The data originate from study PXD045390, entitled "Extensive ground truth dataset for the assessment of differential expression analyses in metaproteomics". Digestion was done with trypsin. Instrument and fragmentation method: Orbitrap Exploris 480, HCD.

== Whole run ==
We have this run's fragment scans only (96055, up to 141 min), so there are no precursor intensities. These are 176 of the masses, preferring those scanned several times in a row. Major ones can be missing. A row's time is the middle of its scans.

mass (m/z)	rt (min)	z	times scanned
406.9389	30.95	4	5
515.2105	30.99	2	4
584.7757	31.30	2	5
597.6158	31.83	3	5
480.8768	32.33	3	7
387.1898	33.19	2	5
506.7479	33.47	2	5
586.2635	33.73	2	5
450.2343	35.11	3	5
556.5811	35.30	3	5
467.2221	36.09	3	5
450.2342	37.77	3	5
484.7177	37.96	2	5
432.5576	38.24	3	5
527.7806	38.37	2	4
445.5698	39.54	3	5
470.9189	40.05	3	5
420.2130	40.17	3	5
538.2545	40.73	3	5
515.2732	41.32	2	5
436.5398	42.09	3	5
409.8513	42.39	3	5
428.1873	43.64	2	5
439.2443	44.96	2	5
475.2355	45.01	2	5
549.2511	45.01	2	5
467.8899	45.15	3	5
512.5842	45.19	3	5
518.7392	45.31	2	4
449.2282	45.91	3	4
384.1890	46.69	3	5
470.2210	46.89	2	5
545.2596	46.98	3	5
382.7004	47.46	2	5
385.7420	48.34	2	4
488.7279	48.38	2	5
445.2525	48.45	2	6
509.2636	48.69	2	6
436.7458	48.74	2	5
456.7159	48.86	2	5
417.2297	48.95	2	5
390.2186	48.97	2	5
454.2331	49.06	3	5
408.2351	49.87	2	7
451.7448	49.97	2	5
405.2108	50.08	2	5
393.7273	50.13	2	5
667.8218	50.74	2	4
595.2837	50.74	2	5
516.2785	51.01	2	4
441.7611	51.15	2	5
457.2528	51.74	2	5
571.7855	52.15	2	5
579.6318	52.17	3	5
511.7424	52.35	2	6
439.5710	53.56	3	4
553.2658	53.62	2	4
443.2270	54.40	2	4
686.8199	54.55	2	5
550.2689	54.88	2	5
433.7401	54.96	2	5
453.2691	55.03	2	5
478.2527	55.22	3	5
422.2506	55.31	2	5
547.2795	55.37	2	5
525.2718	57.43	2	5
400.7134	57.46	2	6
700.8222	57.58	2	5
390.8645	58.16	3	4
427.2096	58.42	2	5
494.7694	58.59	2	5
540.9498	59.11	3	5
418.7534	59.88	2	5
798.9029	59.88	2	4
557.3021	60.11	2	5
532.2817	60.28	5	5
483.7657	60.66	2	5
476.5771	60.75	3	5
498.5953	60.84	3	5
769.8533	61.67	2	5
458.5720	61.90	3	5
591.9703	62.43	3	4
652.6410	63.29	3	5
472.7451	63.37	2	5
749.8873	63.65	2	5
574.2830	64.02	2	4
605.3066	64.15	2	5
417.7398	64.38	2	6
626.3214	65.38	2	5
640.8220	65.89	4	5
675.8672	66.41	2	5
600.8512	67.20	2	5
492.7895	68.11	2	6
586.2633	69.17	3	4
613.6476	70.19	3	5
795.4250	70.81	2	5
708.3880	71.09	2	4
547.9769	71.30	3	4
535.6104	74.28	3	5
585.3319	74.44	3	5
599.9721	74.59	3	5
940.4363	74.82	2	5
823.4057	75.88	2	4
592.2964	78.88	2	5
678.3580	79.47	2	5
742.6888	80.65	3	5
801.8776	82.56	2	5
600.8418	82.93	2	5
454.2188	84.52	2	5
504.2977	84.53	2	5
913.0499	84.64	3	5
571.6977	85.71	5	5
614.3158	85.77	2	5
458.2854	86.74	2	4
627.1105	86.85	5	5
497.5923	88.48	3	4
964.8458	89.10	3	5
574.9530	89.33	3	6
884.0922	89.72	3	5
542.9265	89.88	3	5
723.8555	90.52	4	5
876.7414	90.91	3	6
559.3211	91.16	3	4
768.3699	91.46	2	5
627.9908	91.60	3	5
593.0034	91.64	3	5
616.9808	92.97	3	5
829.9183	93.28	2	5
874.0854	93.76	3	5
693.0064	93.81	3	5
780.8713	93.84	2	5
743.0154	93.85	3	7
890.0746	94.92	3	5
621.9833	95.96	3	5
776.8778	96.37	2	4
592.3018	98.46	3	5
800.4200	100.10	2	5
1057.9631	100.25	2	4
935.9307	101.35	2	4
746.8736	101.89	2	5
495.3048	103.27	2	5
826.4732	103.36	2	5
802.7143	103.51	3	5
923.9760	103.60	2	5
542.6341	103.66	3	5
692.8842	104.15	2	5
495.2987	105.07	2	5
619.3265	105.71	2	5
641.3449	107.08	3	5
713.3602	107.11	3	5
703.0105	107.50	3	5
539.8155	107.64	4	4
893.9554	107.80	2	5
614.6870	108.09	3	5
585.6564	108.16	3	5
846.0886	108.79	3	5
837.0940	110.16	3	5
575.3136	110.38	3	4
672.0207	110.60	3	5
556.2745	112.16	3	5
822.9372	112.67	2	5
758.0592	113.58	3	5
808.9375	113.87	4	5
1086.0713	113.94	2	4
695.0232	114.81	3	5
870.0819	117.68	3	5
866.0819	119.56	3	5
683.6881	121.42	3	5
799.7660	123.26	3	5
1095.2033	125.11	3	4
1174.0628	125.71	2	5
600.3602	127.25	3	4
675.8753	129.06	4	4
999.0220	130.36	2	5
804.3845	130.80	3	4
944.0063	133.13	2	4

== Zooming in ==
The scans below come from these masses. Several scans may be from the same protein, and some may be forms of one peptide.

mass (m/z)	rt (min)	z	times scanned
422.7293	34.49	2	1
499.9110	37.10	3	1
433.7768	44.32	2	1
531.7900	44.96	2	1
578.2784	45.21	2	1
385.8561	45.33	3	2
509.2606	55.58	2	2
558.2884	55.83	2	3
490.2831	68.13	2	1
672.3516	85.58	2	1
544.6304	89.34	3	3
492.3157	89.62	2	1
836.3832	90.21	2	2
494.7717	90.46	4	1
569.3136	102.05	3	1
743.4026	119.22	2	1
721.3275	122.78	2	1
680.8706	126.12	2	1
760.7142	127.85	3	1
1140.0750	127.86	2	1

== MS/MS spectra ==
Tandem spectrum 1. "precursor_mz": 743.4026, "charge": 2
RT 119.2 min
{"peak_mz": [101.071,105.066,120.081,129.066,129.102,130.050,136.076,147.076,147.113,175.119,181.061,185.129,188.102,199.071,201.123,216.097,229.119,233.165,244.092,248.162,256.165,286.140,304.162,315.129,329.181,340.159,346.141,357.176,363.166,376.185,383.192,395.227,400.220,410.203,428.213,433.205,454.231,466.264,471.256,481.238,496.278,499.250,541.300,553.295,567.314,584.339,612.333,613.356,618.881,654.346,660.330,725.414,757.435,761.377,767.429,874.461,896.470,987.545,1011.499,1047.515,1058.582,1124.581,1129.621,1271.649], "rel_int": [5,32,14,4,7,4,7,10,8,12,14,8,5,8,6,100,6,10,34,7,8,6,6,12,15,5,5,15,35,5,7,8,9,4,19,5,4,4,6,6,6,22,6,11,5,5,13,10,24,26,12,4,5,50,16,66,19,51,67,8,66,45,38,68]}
Leading candidate: AGDLAALLTNLEER (firm, 99%)
From: Holliday junction branch migration complex subunit RuvB (ruvB, Q1MC52, Rhizobium johnstonii)
Peaks accounted for: 216.097 = a3 | 1058.582 = y9 | 874.461 = y7 | 987.545 = y8 | 761.377 = y6 | 1129.621 = y10 | 244.092 = b3 | 499.250 = b6 | 428.213 = b5 | 329.181 = a4 | 357.176 = b4 | 612.333 = b7 | 660.330 = y5 | 175.119 = y1 | 400.220 = a5 | 256.165 = LAA internal | 185.129 = LA internal | 481.238 = b6-H2O | 304.162 = y2 | 229.119 = DL internal | 201.123 = DL-CO internal | 471.256 = a6 | 286.140 = GDL internal | 101.071 = a2 | 584.339 = a7 | 433.205 = y3 | 725.414 = b8 | 410.203 = b5-H2O | 129.066 = b2
Further peaks fit a co-eluting peptide: SQFLDEITSAFTK, charge 2, m/z 743.87; its peaks: 147.113 = y1 | 248.162 = y2 | 363.166 = b3 | 395.227 = y3 | 466.264 = y4 | 553.295 = y5 | 654.346 = y6 | 767.429 = y7 | 896.470 = y8 | 1011.499 = y9 | 1124.581 = y10 | 1271.649 = y11

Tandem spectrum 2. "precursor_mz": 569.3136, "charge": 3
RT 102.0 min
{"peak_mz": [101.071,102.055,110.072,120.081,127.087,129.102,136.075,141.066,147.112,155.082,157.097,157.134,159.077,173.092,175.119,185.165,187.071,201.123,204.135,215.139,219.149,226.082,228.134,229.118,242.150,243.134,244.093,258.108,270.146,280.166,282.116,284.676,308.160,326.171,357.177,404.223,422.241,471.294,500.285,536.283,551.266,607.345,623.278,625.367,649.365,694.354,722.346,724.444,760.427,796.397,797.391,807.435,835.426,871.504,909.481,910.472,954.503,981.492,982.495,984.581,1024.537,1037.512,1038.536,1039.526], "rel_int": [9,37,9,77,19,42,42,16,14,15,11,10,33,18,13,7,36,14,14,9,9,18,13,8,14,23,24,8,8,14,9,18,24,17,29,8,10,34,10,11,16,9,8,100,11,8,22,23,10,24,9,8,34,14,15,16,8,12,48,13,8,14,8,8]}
Leading candidate: GEALDHVLFVGPPGLGK (firm, 99%)
From: Holliday junction branch migration complex subunit RuvB (ruvB, Q1MC52, Rhizobium johnstonii)
Peaks accounted for: 625.367 = y7 | 120.081 = imm F | 982.495 = b9 | 129.102 = y1-H2O | 102.055 = imm E | 187.071 = b2 | 835.426 = b8 | 471.294 = y5 | 159.077 = a2 | 724.444 = y8 | 722.346 = b7 | 127.087 = GP-CO internal | 284.676 = y6++ | 155.082 = GP internal | 871.504 = y9 | 201.123 = LD-CO internal | 147.112 = y1 | 204.135 = y2 | 228.134 = GLG internal | 984.581 = y10 | 157.097 = VG internal | 422.241 = PPGLG internal | 760.427 = y15++ | 110.072 = imm H | 229.118 = LD internal | 258.108 = b3 | 623.278 = b6 | 694.354 = a7 | 807.435 = a8 | 954.503 = a9

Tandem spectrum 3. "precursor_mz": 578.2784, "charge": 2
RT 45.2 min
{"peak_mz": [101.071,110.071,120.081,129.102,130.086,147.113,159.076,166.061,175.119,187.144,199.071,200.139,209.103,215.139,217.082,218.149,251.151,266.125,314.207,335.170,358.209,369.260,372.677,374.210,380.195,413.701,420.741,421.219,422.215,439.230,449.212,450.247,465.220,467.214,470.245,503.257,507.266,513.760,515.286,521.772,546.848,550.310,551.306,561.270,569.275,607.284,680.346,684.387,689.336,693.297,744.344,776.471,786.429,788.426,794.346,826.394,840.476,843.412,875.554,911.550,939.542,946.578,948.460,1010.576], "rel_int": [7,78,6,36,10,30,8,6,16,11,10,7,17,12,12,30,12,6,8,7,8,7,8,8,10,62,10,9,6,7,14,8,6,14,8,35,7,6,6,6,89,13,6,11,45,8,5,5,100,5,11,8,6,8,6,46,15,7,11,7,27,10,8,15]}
Leading candidate: ESIHWEQAR (firm, 99%)
From: DUF2934 domain-containing protein (pRL110311, Q1M677, Rhizobium johnstonii)
Peaks accounted for: 689.336 = y5 | 110.071 = imm H | 413.701 = y6++ | 826.394 = y6 | 569.275 = p-H2O++ | 503.257 = y4 | 175.119 = y1 | 449.212 = b4-H2O | 217.082 = b2 | 251.151 = IH internal | 199.071 = b2-H2O | 374.210 = y3 | 470.245 = y7++ | 101.071 = imm Q | 513.760 = y8++
Further peaks fit a co-eluting peptide: VLRPAM[Oxidation]VGVAK, charge 2, m/z 578.85; its peaks: 147.113 = y1 | 218.149 = y2 | 369.260 = b3 | 684.387 = b6 | 840.476 = b8 | 939.542 = b9 | 1010.576 = b10

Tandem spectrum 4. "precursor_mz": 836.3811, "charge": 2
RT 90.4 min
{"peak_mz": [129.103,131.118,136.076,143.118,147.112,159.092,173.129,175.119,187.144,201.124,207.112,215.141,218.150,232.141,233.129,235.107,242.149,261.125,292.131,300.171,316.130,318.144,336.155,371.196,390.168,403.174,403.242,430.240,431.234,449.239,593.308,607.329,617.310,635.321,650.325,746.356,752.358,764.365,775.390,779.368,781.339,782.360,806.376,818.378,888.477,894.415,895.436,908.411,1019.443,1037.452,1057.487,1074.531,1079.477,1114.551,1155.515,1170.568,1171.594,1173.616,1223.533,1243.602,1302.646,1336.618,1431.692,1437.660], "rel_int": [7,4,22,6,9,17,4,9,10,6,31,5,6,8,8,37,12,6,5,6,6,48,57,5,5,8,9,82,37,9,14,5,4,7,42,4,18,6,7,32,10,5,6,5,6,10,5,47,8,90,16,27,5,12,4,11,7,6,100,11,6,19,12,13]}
Leading candidate: AYTLWEEEGYPTGR (firm, 99%)
From: DUF2934 domain-containing protein (pRL110311, Q1M677, Rhizobium johnstonii)
Peaks accounted for: 1223.533 = y10 | 1037.452 = y9 | 430.240 = y4 | 336.155 = b3 | 318.144 = b3-H2O | 908.411 = y8 | 650.325 = y6 | 235.107 = b2 | 779.368 = y7 | 207.112 = a2 | 136.076 = imm Y | 1336.618 = y11 | 159.092 = imm W | 593.308 = y5 | 1437.660 = y12 | 187.144 = TL-CO internal | 449.239 = b4 | 175.119 = y1 | 1019.443 = y9-H2O | 232.141 = y2 | 233.129 = YP-CO internal | 635.321 = b5 | 300.171 = LW internal | 316.130 = WE internal | 764.365 = b6 | 261.125 = YP internal | 1079.477 = b9 | 215.141 = TL internal | 746.356 = b6-H2O | 617.310 = b5-H2O

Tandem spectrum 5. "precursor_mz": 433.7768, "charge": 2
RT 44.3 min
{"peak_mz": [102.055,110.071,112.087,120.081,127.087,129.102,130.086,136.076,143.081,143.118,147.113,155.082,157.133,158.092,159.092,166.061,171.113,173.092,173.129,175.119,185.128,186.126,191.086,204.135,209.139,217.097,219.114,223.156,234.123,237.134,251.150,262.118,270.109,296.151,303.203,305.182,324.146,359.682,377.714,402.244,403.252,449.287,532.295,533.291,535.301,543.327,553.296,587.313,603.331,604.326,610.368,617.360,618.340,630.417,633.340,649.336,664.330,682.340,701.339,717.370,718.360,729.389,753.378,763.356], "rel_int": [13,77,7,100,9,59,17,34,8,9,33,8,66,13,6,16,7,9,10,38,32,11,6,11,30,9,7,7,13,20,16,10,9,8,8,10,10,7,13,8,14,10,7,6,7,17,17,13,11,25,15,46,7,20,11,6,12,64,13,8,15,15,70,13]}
Leading candidate: HVLVITGK (firm, 99%)
From: Smr domain protein (RL0010, Q1MNE7, Rhizobium johnstonii)
Peaks accounted for: 110.071 = imm H | 129.102 = y1-H2O | 147.113 = y1 | 209.139 = a2 | 237.134 = b2 | 630.417 = y6 | 130.086 = y1-NH3 | 204.135 = y2 | 186.126 = y2-H2O | 305.182 = y3 | 449.287 = b4

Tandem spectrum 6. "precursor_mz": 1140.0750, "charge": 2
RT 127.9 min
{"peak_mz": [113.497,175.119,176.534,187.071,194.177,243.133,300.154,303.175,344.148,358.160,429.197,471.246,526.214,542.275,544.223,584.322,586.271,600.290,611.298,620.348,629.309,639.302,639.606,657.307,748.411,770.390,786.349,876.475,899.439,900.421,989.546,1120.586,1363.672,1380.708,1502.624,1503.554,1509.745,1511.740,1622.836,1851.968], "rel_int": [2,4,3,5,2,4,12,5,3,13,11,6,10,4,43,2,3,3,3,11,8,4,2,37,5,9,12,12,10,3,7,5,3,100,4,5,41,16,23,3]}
Leading candidate: DAIEDIIEPYMIQQGFIQR (firm, 99%)
From: Holliday junction branch migration complex subunit RuvB (ruvB, Q1MC52, Rhizobium johnstonii)
Peaks accounted for: 1380.708 = y11 | 544.223 = b5 | 1509.745 = y12 | 657.307 = b6 | 1622.836 = y13 | 358.160 = IED internal | 300.154 = b3 | 876.475 = y7 | 620.348 = y5 | 429.197 = b4 | 899.439 = b8 | 526.214 = b5-H2O | 770.390 = b7 | 629.309 = a6 | 989.546 = y8 | 471.246 = IEDI internal | 1120.586 = y9 | 187.071 = b2 | 303.175 = y2 | 748.411 = y6 | 639.302 = b6-H2O | 175.119 = y1 | 243.133 = IE internal | 1363.672 = y11-NH3

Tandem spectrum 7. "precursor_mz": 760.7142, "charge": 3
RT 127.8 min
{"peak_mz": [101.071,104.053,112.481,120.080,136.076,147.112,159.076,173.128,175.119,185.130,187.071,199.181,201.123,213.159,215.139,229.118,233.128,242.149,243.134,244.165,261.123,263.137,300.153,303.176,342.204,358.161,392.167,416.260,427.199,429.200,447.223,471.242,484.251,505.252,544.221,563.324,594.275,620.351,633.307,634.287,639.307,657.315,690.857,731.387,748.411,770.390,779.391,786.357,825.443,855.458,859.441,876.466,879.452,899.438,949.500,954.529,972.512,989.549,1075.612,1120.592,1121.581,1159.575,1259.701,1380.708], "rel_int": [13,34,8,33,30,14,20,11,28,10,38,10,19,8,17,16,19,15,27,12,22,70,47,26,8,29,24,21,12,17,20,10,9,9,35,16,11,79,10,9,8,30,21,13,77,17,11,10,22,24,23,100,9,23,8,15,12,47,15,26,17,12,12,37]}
Leading candidate: DAIEDIIEPYMIQQGFIQR picked at isotope +1 (firm, 99%)
From: Holliday junction branch migration complex subunit RuvB (ruvB, Q1MC52, Rhizobium johnstonii)
Peaks accounted for: 876.466 = y7 | 620.351 = y5 | 748.411 = y6 | 989.549 = y8 | 300.153 = b3 | 187.071 = b2 | 1380.708 = y11 | 544.221 = b5 | 104.053 = imm M | 120.080 = imm F | 657.315 = b6 | 136.076 = imm Y | 358.161 = IED internal | 175.119 = y1 | 243.134 = IE internal | 303.176 = y2 | 1120.592 = y9 | 392.167 = PYM internal | 899.438 = b8 | 859.441 = y7-NH3 | 261.123 = PY internal | 416.260 = y3 | 690.857 = y11++ | 159.076 = a2 | 201.123 = DI-CO internal | 233.128 = PY-CO internal | 215.139 = IE-CO internal | 429.200 = b4 | 770.390 = b7 | 229.118 = DI internal | 563.324 = y4 | 242.149 = IQ internal | 731.387 = y6-NH3 | 101.071 = imm Q | 972.512 = y8-NH3 | 185.130 = AI internal | 471.242 = IEDI internal | 633.307 = PYMIQ internal | 342.204 = DII internal | 639.307 = b6-H2O

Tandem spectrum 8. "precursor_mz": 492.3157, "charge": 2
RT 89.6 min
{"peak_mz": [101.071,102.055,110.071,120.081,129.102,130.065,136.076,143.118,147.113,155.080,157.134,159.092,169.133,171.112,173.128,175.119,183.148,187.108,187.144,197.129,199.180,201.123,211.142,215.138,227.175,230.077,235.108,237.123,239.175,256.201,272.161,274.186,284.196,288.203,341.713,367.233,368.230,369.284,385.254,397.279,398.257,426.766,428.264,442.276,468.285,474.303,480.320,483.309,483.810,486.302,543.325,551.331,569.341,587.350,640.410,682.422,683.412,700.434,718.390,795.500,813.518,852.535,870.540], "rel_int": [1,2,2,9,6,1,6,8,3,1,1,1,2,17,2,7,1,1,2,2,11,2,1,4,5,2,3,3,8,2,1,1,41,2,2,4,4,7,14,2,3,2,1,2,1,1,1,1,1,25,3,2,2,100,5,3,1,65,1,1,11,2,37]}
Leading candidate: LGLLTTPLR (firm, 99%)
From: Holliday junction branch migration complex subunit RuvB (ruvB, Q1MC52, Rhizobium johnstonii)
Peaks accounted for: 587.350 = y5 | 700.434 = y6 | 284.196 = b3 | 870.540 = y8 | 486.302 = y4 | 171.112 = b2 | 385.254 = y3 | 199.180 = LL-CO internal | 813.518 = y7 | 143.118 = a2 | 175.119 = y1 | 369.284 = a4 | 227.175 = LL internal | 368.230 = y3-NH3 | 215.138 = LT internal | 682.422 = y6-H2O | 398.257 = y7-H2O++ | 341.713 = y6-H2O++ | 426.766 = y8-H2O++ | 397.279 = b4 | 569.341 = y5-H2O | 197.129 = LT-H2O internal | 187.144 = LT-CO internal | 288.203 = y2 | 852.535 = y8-H2O | 256.201 = a3 | 211.142 = PL internal | 183.148 = PL-CO internal | 795.500 = y7-H2O | 683.412 = y6-NH3 | 483.810 = p-H2O++ isotope | 483.309 = p-H2O++ | 480.320 = b5-H2O

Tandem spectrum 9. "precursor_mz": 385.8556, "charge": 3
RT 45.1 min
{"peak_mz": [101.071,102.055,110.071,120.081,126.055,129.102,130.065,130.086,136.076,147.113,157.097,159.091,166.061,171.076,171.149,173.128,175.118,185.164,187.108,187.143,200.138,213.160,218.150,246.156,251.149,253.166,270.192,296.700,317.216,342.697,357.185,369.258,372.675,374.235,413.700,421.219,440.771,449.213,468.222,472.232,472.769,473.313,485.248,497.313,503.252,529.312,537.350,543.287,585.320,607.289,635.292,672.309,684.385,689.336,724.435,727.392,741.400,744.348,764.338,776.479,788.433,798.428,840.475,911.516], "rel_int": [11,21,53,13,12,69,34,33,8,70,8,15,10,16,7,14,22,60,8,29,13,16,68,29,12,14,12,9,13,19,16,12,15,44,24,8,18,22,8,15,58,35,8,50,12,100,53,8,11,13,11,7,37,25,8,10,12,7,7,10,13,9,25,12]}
Same neutral mass as scan 3, at another charge and at about the same time. Recurring here: scan 3's y1, y4, y5 and y6++.
Leading candidate: ESIHWEQAR (firm, 99%)
From: DUF2934 domain-containing protein (pRL110311, Q1M677, Rhizobium johnstonii)
Peaks accounted for: 110.071 = imm H | 246.156 = y2 | 689.336 = y5 | 413.700 = y6++ | 449.213 = b4-H2O | 175.118 = y1 | 102.055 = a1 | 357.185 = y3-NH3 | 159.091 = imm W | 503.252 = y4 | 101.071 = imm Q | 635.292 = b5-H2O | 485.248 = y4-H2O | 764.338 = b6-H2O | 672.309 = y5-NH3
Further peaks fit a co-eluting peptide: VLRPAM[Oxidation]VGVAK, charge 3, m/z 386.23; its peaks: 147.113 = y1 | 213.160 = b2 | 218.150 = y2 | 317.216 = y3 | 369.258 = b3 | 537.350 = b5 | 684.385 = b6 | 788.433 = y8 | 840.475 = b8

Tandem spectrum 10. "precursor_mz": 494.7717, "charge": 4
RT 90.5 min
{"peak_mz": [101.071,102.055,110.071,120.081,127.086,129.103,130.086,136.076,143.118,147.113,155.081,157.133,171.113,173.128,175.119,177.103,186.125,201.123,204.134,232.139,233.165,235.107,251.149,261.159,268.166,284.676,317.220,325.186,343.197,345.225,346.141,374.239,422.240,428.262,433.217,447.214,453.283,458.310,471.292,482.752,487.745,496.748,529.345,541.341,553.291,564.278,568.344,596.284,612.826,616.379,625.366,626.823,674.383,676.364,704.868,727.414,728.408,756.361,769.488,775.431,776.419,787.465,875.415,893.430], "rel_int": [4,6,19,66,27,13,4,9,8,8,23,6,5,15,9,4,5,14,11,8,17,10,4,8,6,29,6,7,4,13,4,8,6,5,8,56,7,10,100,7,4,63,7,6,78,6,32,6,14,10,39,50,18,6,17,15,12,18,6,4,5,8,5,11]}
Against scan 2, this peptide measures about 270.14 Da heavier. The peaks in common include that scan's y1, y2, y5, y6++ and y7.
Leading candidate: NRGEALDHVLFVGPPGLGK (firm, 99%)
From: Holliday junction branch migration complex subunit RuvB (ruvB, Q1MC52, Rhizobium johnstonii)
Peaks accounted for: 471.292 = y5 | 553.291 = b10++ | 120.081 = imm F | 496.748 = b9++ | 447.214 = b8++ | 626.823 = b11++ | 625.366 = y7 | 568.344 = y6 | 284.676 = y6++ | 127.086 = GP-CO internal | 155.081 = GP internal | 110.071 = imm H | 756.361 = b7 | 233.165 = LF-CO internal | 704.868 = b13++ | 129.103 = y1-H2O | 204.134 = y2 | 147.113 = y1 | 374.239 = y4 | 261.159 = LF internal | 143.118 = GL-CO internal | 325.186 = PGLG internal | 676.364 = b12++ | 422.240 = PPGLG internal | 102.055 = imm E | 317.220 = y3 | 268.166 = PGL internal | 186.125 = y2-H2O | 875.415 = b8-H2O | 171.113 = GL internal | 130.086 = y1-NH3 | 487.745 = b9-H2O++

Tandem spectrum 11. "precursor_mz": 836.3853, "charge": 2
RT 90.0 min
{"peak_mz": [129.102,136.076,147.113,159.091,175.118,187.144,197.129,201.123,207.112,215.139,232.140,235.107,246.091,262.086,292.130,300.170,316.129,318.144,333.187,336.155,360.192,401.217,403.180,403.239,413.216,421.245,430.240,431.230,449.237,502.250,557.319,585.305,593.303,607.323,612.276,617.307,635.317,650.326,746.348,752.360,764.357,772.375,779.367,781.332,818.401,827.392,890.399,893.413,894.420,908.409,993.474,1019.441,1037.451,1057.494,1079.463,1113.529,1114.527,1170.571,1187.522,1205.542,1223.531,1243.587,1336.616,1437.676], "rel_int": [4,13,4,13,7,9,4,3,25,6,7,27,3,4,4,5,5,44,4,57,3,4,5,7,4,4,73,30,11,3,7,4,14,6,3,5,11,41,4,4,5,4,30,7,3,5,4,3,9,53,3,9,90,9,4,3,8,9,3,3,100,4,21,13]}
The same precursor as scan 4 and at about the same time. Shared peaks include that scan's y4, y5, y6, y7, y8, y9, y10 and y11.
Leading candidate: AYTLWEEEGYPTGR (firm, 99%)
From: DUF2934 domain-containing protein (pRL110311, Q1M677, Rhizobium johnstonii)
Peaks accounted for: 1223.531 = y10 | 1037.451 = y9 | 430.240 = y4 | 336.155 = b3 | 908.409 = y8 | 318.144 = b3-H2O | 650.326 = y6 | 431.230 = b4-H2O | 779.367 = y7 | 235.107 = b2 | 207.112 = a2 | 1336.616 = y11 | 593.303 = y5 | 136.076 = imm Y | 159.091 = imm W | 635.317 = b5 | 449.237 = b4 | 187.144 = TL-CO internal | 1019.441 = y9-H2O | 175.118 = y1 | 232.140 = y2 | 215.139 = TL internal | 607.323 = a5 | 316.129 = WE internal | 300.170 = LW internal | 764.357 = b6 | 617.307 = b5-H2O | 421.245 = a4 | 333.187 = y3 | 413.216 = y4-NH3 | 1079.463 = b9 | 746.348 = b6-H2O | 890.399 = y8-H2O | 401.217 = TLW internal | 197.129 = TL-H2O internal

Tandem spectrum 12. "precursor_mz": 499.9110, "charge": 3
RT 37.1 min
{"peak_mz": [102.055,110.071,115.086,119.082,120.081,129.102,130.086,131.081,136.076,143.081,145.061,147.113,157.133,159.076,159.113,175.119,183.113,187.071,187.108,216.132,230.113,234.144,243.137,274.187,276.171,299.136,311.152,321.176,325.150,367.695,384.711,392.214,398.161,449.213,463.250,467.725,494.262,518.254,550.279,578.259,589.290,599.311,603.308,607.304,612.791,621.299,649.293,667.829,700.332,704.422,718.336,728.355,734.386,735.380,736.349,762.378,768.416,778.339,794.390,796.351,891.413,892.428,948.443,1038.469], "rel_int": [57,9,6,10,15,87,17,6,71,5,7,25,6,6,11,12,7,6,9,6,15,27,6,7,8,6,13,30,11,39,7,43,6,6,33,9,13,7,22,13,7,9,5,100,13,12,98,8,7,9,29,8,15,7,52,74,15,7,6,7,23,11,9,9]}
Leading candidate: YEREALEGSAASSK (firm, 99%)
From: DUF2934 domain-containing protein (pRL110311, Q1M677, Rhizobium johnstonii)
Peaks accounted for: 607.304 = y7 | 649.293 = b5 | 129.102 = y1-H2O | 762.378 = b6 | 136.076 = imm Y | 102.055 = imm E | 736.349 = y8 | 392.214 = y4 | 463.250 = y5 | 321.176 = y3 | 718.336 = y8-H2O | 234.144 = y2 | 147.113 = y1 | 891.413 = b7 | 550.279 = y6 | 130.086 = y1-NH3 | 734.386 = a6 | 230.113 = SAA internal | 578.259 = b4 | 621.299 = a5 | 325.150 = b5++ | 948.443 = b8 | 667.829 = y13++ | 145.061 = GS internal | 159.076 = SA internal | 187.071 = EG internal | 449.213 = b3 | 216.132 = y2-H2O | 115.086 = AA-CO internal | 131.081 = SA-CO internal | 143.081 = AA internal | 603.308 = y12++

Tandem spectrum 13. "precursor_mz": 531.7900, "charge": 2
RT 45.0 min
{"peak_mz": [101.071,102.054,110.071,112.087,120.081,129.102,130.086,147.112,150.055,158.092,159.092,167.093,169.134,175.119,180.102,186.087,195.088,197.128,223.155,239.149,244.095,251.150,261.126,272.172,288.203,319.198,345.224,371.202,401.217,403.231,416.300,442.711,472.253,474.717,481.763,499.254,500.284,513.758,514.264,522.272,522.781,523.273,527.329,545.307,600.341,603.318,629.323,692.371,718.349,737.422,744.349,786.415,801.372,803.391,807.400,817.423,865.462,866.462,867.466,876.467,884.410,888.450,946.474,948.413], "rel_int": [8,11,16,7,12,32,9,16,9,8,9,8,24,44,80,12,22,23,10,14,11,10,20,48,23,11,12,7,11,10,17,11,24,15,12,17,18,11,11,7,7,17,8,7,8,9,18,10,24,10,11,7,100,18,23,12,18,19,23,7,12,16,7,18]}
Leading candidate: VRDFAEVAR (firm, 99%)
From: Holliday junction branch migration complex subunit RuvB (ruvB, Q1MC52, Rhizobium johnstonii)
Peaks accounted for: 175.119 = y1 | 718.349 = b6 | 807.400 = y7 | 523.273 = p-NH3++ | 888.450 = b8 | 239.149 = b2-NH3 | 120.081 = imm F | 817.423 = b7 | 345.224 = y3 | 102.054 = imm E | 692.371 = y6 | 158.092 = y1-NH3 | 946.474 = y8-NH3 | 112.087 = imm R-NH3 | 522.781 = p-H2O++ | 545.307 = y5 | 371.202 = b3
Further peaks fit a co-eluting peptide: LM[Oxidation]GDEVEPR, charge 2, m/z 531.25; its peaks: 261.126 = b2 | 272.172 = y2 | 401.217 = y3 | 500.284 = y4 | 629.323 = y5 | 744.349 = y6 | 801.372 = y7 | 948.413 = y8

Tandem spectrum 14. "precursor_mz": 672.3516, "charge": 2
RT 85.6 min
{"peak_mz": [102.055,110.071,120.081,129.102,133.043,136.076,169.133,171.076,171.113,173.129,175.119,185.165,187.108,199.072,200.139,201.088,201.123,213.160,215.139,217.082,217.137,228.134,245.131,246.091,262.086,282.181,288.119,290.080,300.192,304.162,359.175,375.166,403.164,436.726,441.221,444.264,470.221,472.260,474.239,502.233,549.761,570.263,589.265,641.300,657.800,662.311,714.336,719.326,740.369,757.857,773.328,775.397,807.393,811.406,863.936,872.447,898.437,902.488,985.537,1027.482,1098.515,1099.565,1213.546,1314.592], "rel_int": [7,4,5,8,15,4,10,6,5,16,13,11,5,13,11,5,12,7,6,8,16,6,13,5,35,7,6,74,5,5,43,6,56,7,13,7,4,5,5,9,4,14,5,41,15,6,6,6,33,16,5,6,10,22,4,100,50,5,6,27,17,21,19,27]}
Leading candidate: LMNLPITEEGAR (firm, 99%)
From: Holliday junction branch migration complex subunit RuvB (ruvB, Q1MC52, Rhizobium johnstonii)
Peaks accounted for: 872.447 = y8 | 359.175 = b3 | 1099.565 = y10 | 217.137 = a2 | 245.131 = b2 | 175.119 = y1 | 102.055 = imm E | 444.264 = a4 | 436.726 = y8++ | 985.537 = y9 | 775.397 = y7 | 662.311 = y6 | 472.260 = b4
Further peaks fit a co-eluting peptide: C[Carbamidomethyl]ELVSITDAESAVAEHER, charge 3, m/z 672.65; its peaks: 290.080 = b2 | 304.162 = y2 | 403.164 = b3 | 441.221 = y3 | 502.233 = b4 | 570.263 = y4 | 589.265 = b5 | 641.300 = y5 | 740.369 = y6 | 811.406 = y7 | 898.437 = y8 | 1027.482 = y9 | 1098.515 = y10 | 1213.546 = y11 | 1314.592 = y12

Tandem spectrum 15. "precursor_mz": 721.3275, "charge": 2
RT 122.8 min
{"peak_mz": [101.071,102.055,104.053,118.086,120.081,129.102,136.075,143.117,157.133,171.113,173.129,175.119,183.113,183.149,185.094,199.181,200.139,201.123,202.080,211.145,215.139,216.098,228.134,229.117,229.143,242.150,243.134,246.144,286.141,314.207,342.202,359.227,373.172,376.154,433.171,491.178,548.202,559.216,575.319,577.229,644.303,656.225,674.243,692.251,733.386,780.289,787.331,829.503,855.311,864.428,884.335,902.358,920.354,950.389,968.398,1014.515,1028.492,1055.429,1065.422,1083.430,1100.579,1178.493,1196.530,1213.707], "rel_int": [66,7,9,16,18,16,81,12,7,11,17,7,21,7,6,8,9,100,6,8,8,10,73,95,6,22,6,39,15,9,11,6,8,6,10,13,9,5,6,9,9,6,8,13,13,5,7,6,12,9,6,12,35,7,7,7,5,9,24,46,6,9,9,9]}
Leading candidate: no peptide assigned

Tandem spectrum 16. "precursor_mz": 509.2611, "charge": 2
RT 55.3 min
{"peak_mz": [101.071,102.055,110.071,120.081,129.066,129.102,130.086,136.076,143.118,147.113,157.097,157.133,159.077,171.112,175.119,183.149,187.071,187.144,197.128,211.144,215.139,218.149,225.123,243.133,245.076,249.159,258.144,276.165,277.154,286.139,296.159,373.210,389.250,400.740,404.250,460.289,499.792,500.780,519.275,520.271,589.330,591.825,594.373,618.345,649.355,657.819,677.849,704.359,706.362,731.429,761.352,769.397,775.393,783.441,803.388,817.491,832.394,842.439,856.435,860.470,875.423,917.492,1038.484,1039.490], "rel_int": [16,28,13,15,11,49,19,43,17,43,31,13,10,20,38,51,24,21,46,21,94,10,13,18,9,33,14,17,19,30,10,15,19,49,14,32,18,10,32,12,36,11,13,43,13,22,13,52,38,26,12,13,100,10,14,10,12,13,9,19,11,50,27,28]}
Leading candidate: EIADEALTR (firm, 98%)
From: Holliday junction branch migration complex subunit RuvB (ruvB, Q1MC52, Rhizobium johnstonii)
Peaks accounted for: 775.393 = y7 | 215.139 = a2 | 704.359 = y6 | 175.119 = y1 | 589.330 = y5 | 460.289 = y4 | 102.055 = a1 | 389.250 = y3 | 243.133 = b2 | 276.165 = y2 | 225.123 = b2-H2O | 296.159 = b3-H2O

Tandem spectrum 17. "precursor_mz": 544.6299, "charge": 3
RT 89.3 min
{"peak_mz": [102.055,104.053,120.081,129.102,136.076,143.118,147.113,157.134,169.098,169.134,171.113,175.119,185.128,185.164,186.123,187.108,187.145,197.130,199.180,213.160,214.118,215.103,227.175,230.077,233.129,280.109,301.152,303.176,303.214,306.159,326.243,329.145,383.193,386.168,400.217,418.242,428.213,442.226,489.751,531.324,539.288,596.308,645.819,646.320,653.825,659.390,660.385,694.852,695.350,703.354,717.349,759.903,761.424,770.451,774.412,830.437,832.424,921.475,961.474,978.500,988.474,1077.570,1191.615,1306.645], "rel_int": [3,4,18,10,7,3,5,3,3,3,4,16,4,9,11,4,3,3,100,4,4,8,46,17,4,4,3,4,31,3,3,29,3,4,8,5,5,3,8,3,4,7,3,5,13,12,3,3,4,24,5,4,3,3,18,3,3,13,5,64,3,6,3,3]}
Leading candidate: LLVDNVGFDQLDKR (firm, 99%)
From: Holliday junction branch migration complex subunit RuvB (ruvB, Q1MC52, Rhizobium johnstonii)
Peaks accounted for: 199.180 = a2 | 978.500 = y8 | 227.175 = b2 | 303.214 = y2 | 329.145 = VDN internal | 703.354 = y12++ | 774.412 = y6 | 120.081 = imm F | 230.077 = DN internal | 175.119 = y1 | 921.475 = y7 | 653.825 = y11++ | 659.390 = y5 | 186.123 = NV-CO internal | 185.164 = LV-CO internal | 215.103 = VD internal | 489.751 = y8++ | 596.308 = y10++ | 1077.570 = y9 | 418.242 = y3 | 961.474 = y8-NH3 | 428.213 = VDNV internal | 187.108 = VD-CO internal | 539.288 = y9++ | 386.168 = DNVG internal | 213.160 = LV internal | 759.903 = y13++ | 214.118 = NV internal | 695.350 = y12-NH3++ isotope | 1306.645 = y11 | 326.243 = b3 | 442.226 = LVDN internal | 531.324 = y4 | 694.852 = y12-NH3++ | 1191.615 = y10

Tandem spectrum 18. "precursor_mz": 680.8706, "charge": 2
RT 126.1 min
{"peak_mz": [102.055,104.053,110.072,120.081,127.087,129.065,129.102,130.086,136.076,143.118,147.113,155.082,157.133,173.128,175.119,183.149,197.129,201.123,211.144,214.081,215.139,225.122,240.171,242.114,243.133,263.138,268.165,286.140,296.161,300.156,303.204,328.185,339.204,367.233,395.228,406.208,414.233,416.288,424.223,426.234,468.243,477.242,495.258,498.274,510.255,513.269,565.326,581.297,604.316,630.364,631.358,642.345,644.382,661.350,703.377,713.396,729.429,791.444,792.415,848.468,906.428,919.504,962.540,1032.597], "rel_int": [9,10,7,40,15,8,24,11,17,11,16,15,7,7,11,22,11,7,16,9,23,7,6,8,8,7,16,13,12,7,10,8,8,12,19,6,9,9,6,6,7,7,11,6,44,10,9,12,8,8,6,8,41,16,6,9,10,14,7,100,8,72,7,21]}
Leading candidate: unidentified

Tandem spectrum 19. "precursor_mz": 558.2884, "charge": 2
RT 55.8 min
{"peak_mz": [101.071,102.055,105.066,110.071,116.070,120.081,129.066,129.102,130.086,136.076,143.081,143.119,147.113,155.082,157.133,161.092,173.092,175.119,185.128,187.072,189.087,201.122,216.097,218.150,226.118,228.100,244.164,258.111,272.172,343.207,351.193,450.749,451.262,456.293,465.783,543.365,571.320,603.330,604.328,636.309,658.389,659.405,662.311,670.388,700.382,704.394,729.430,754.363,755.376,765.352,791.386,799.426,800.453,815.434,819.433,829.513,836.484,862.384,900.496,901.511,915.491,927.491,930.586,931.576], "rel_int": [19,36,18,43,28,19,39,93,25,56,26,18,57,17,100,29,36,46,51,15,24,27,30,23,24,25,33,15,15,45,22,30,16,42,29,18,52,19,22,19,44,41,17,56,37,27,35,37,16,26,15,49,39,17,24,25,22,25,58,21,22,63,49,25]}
Leading candidate: unknown

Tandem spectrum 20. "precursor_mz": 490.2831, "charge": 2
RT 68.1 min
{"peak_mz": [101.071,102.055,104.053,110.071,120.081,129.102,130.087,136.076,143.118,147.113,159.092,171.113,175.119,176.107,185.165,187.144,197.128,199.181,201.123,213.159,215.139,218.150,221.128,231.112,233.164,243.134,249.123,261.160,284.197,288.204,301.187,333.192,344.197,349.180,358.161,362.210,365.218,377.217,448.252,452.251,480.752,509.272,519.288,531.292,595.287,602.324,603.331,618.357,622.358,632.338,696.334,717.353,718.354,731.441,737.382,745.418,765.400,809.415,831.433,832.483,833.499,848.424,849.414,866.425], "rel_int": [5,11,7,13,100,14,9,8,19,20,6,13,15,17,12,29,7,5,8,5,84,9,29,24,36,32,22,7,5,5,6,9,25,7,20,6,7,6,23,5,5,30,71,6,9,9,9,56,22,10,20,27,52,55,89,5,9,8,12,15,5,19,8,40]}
Leading candidate: FTLVAATTR (firm, 99%)
From: Holliday junction branch migration complex subunit RuvB (ruvB, Q1MC52, Rhizobium johnstonii)
Peaks accounted for: 120.081 = imm F | 519.288 = y5 | 618.357 = y6 | 731.441 = y7 | 221.128 = a2 | 344.197 = b3-H2O | 231.112 = b2-H2O | 448.252 = y4 | 249.123 = b2 | 175.119 = y1 | 832.483 = y8 | 362.210 = b3 | 377.217 = y3 | 284.197 = LVA internal
Further peaks fit a co-eluting peptide: LEDIGSFAK, charge 2, m/z 490.26; its peaks: 147.113 = y1 | 218.150 = y2 | 243.134 = b2 | 358.161 = b3 | 365.218 = y3 | 452.251 = y4 | 509.272 = y5 | 622.358 = y6 | 737.382 = y7 | 866.425 = y8

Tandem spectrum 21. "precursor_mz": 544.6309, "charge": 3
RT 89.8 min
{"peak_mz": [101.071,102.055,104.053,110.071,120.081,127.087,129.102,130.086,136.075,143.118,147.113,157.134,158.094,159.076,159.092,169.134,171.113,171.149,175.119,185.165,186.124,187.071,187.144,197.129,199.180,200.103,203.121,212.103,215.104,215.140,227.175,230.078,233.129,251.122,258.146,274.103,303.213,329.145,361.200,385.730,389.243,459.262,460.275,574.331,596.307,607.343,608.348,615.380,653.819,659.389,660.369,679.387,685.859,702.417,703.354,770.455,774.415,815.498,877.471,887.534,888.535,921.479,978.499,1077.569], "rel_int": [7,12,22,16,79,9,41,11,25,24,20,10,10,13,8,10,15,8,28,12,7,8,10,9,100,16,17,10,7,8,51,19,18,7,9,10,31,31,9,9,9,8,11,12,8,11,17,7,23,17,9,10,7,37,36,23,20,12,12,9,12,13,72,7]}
Same precursor as scan 17 and at about the same time. Recurring here: that scan's y5, y6, y7, y8, y9, y10++, y11++ and y12++.
Leading candidate: LLVDNVGFDQLDKR (firm, 99%)
From: Holliday junction branch migration complex subunit RuvB (ruvB, Q1MC52, Rhizobium johnstonii)
Peaks accounted for: 199.180 = a2 | 120.081 = imm F | 978.499 = y8 | 227.175 = b2 | 703.354 = y12++ | 303.213 = y2 | 329.145 = VDN internal | 175.119 = y1 | 653.819 = y11++ | 774.415 = y6 | 230.078 = DN internal | 659.389 = y5 | 921.479 = y7 | 158.094 = y1-NH3 | 596.307 = y10++ | 215.104 = VD internal | 101.071 = imm Q | 1077.569 = y9

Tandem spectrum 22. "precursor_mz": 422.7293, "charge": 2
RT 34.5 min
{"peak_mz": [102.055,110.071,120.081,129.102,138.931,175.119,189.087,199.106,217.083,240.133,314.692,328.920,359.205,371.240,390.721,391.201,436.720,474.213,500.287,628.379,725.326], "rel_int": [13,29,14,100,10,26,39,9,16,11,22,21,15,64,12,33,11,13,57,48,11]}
Leading candidate: TDKEPVR (firm, 98%)
From: Uncharacterized protein (KQP68_11930, A0ABD7UAD5, Bacteroides thetaiotaomicron)
Peaks accounted for: 371.240 = y3 | 500.287 = y4 | 628.379 = y5 | 189.087 = a2 | 175.119 = y1 | 314.692 = y5++ | 217.083 = b2 | 102.055 = imm E | 474.213 = b4

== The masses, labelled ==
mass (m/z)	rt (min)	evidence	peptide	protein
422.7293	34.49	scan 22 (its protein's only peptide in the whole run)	TDKEPVR	Uncharacterized protein (A0ABD7UAD5) (rests on one peptide)
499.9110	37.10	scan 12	YEREALEGSAASSK	DUF2934 domain-containing protein (Q1M677)
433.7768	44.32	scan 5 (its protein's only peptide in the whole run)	HVLVITGK	Smr domain protein (Q1MNE7) (rests on one peptide)
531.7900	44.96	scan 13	VRDFAEVAR	ruvB
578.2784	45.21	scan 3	ESIHWEQAR	DUF2934 domain-containing protein (Q1M677)
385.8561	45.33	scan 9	ESIHWEQAR	DUF2934 domain-containing protein (Q1M677)
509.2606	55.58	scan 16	EIADEALTR	ruvB
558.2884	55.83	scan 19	unassigned	-
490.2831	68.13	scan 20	FTLVAATTR	ruvB
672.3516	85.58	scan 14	LMNLPITEEGAR	ruvB
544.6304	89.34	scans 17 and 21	LLVDNVGFDQLDKR	ruvB
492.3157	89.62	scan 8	LGLLTTPLR	ruvB
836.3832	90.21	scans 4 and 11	AYTLWEEEGYPTGR	DUF2934 domain-containing protein (Q1M677)
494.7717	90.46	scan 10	NRGEALDHVLFVGPPGLGK	ruvB
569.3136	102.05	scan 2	GEALDHVLFVGPPGLGK	ruvB
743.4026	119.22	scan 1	AGDLAALLTNLEER	ruvB
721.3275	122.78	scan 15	unassigned	-
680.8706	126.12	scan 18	unassigned	-
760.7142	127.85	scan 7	DAIEDIIEPYMIQQGFIQR picked at isotope +1	ruvB
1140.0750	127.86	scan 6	DAIEDIIEPYMIQQGFIQR	ruvB

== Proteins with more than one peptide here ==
- Scans 1, 2, 6, 7, 8, 10, 13, 14, 16, 17, 20 and 21: 10 peptides of Holliday junction branch migration complex subunit RuvB (ruvB, Q1MC52, Rhizobium johnstonii). These scans cover residues 48-66, 92-105, 153-170, 197-208, 228-236, 243-265 and 293-311 of its 346 residues.
- Scans 3, 4, 9, 11 and 12: 3 peptides of DUF2934 domain-containing protein (pRL110311, Q1M677, Rhizobium johnstonii). These scans cover residues 45-81 of its 116 residues.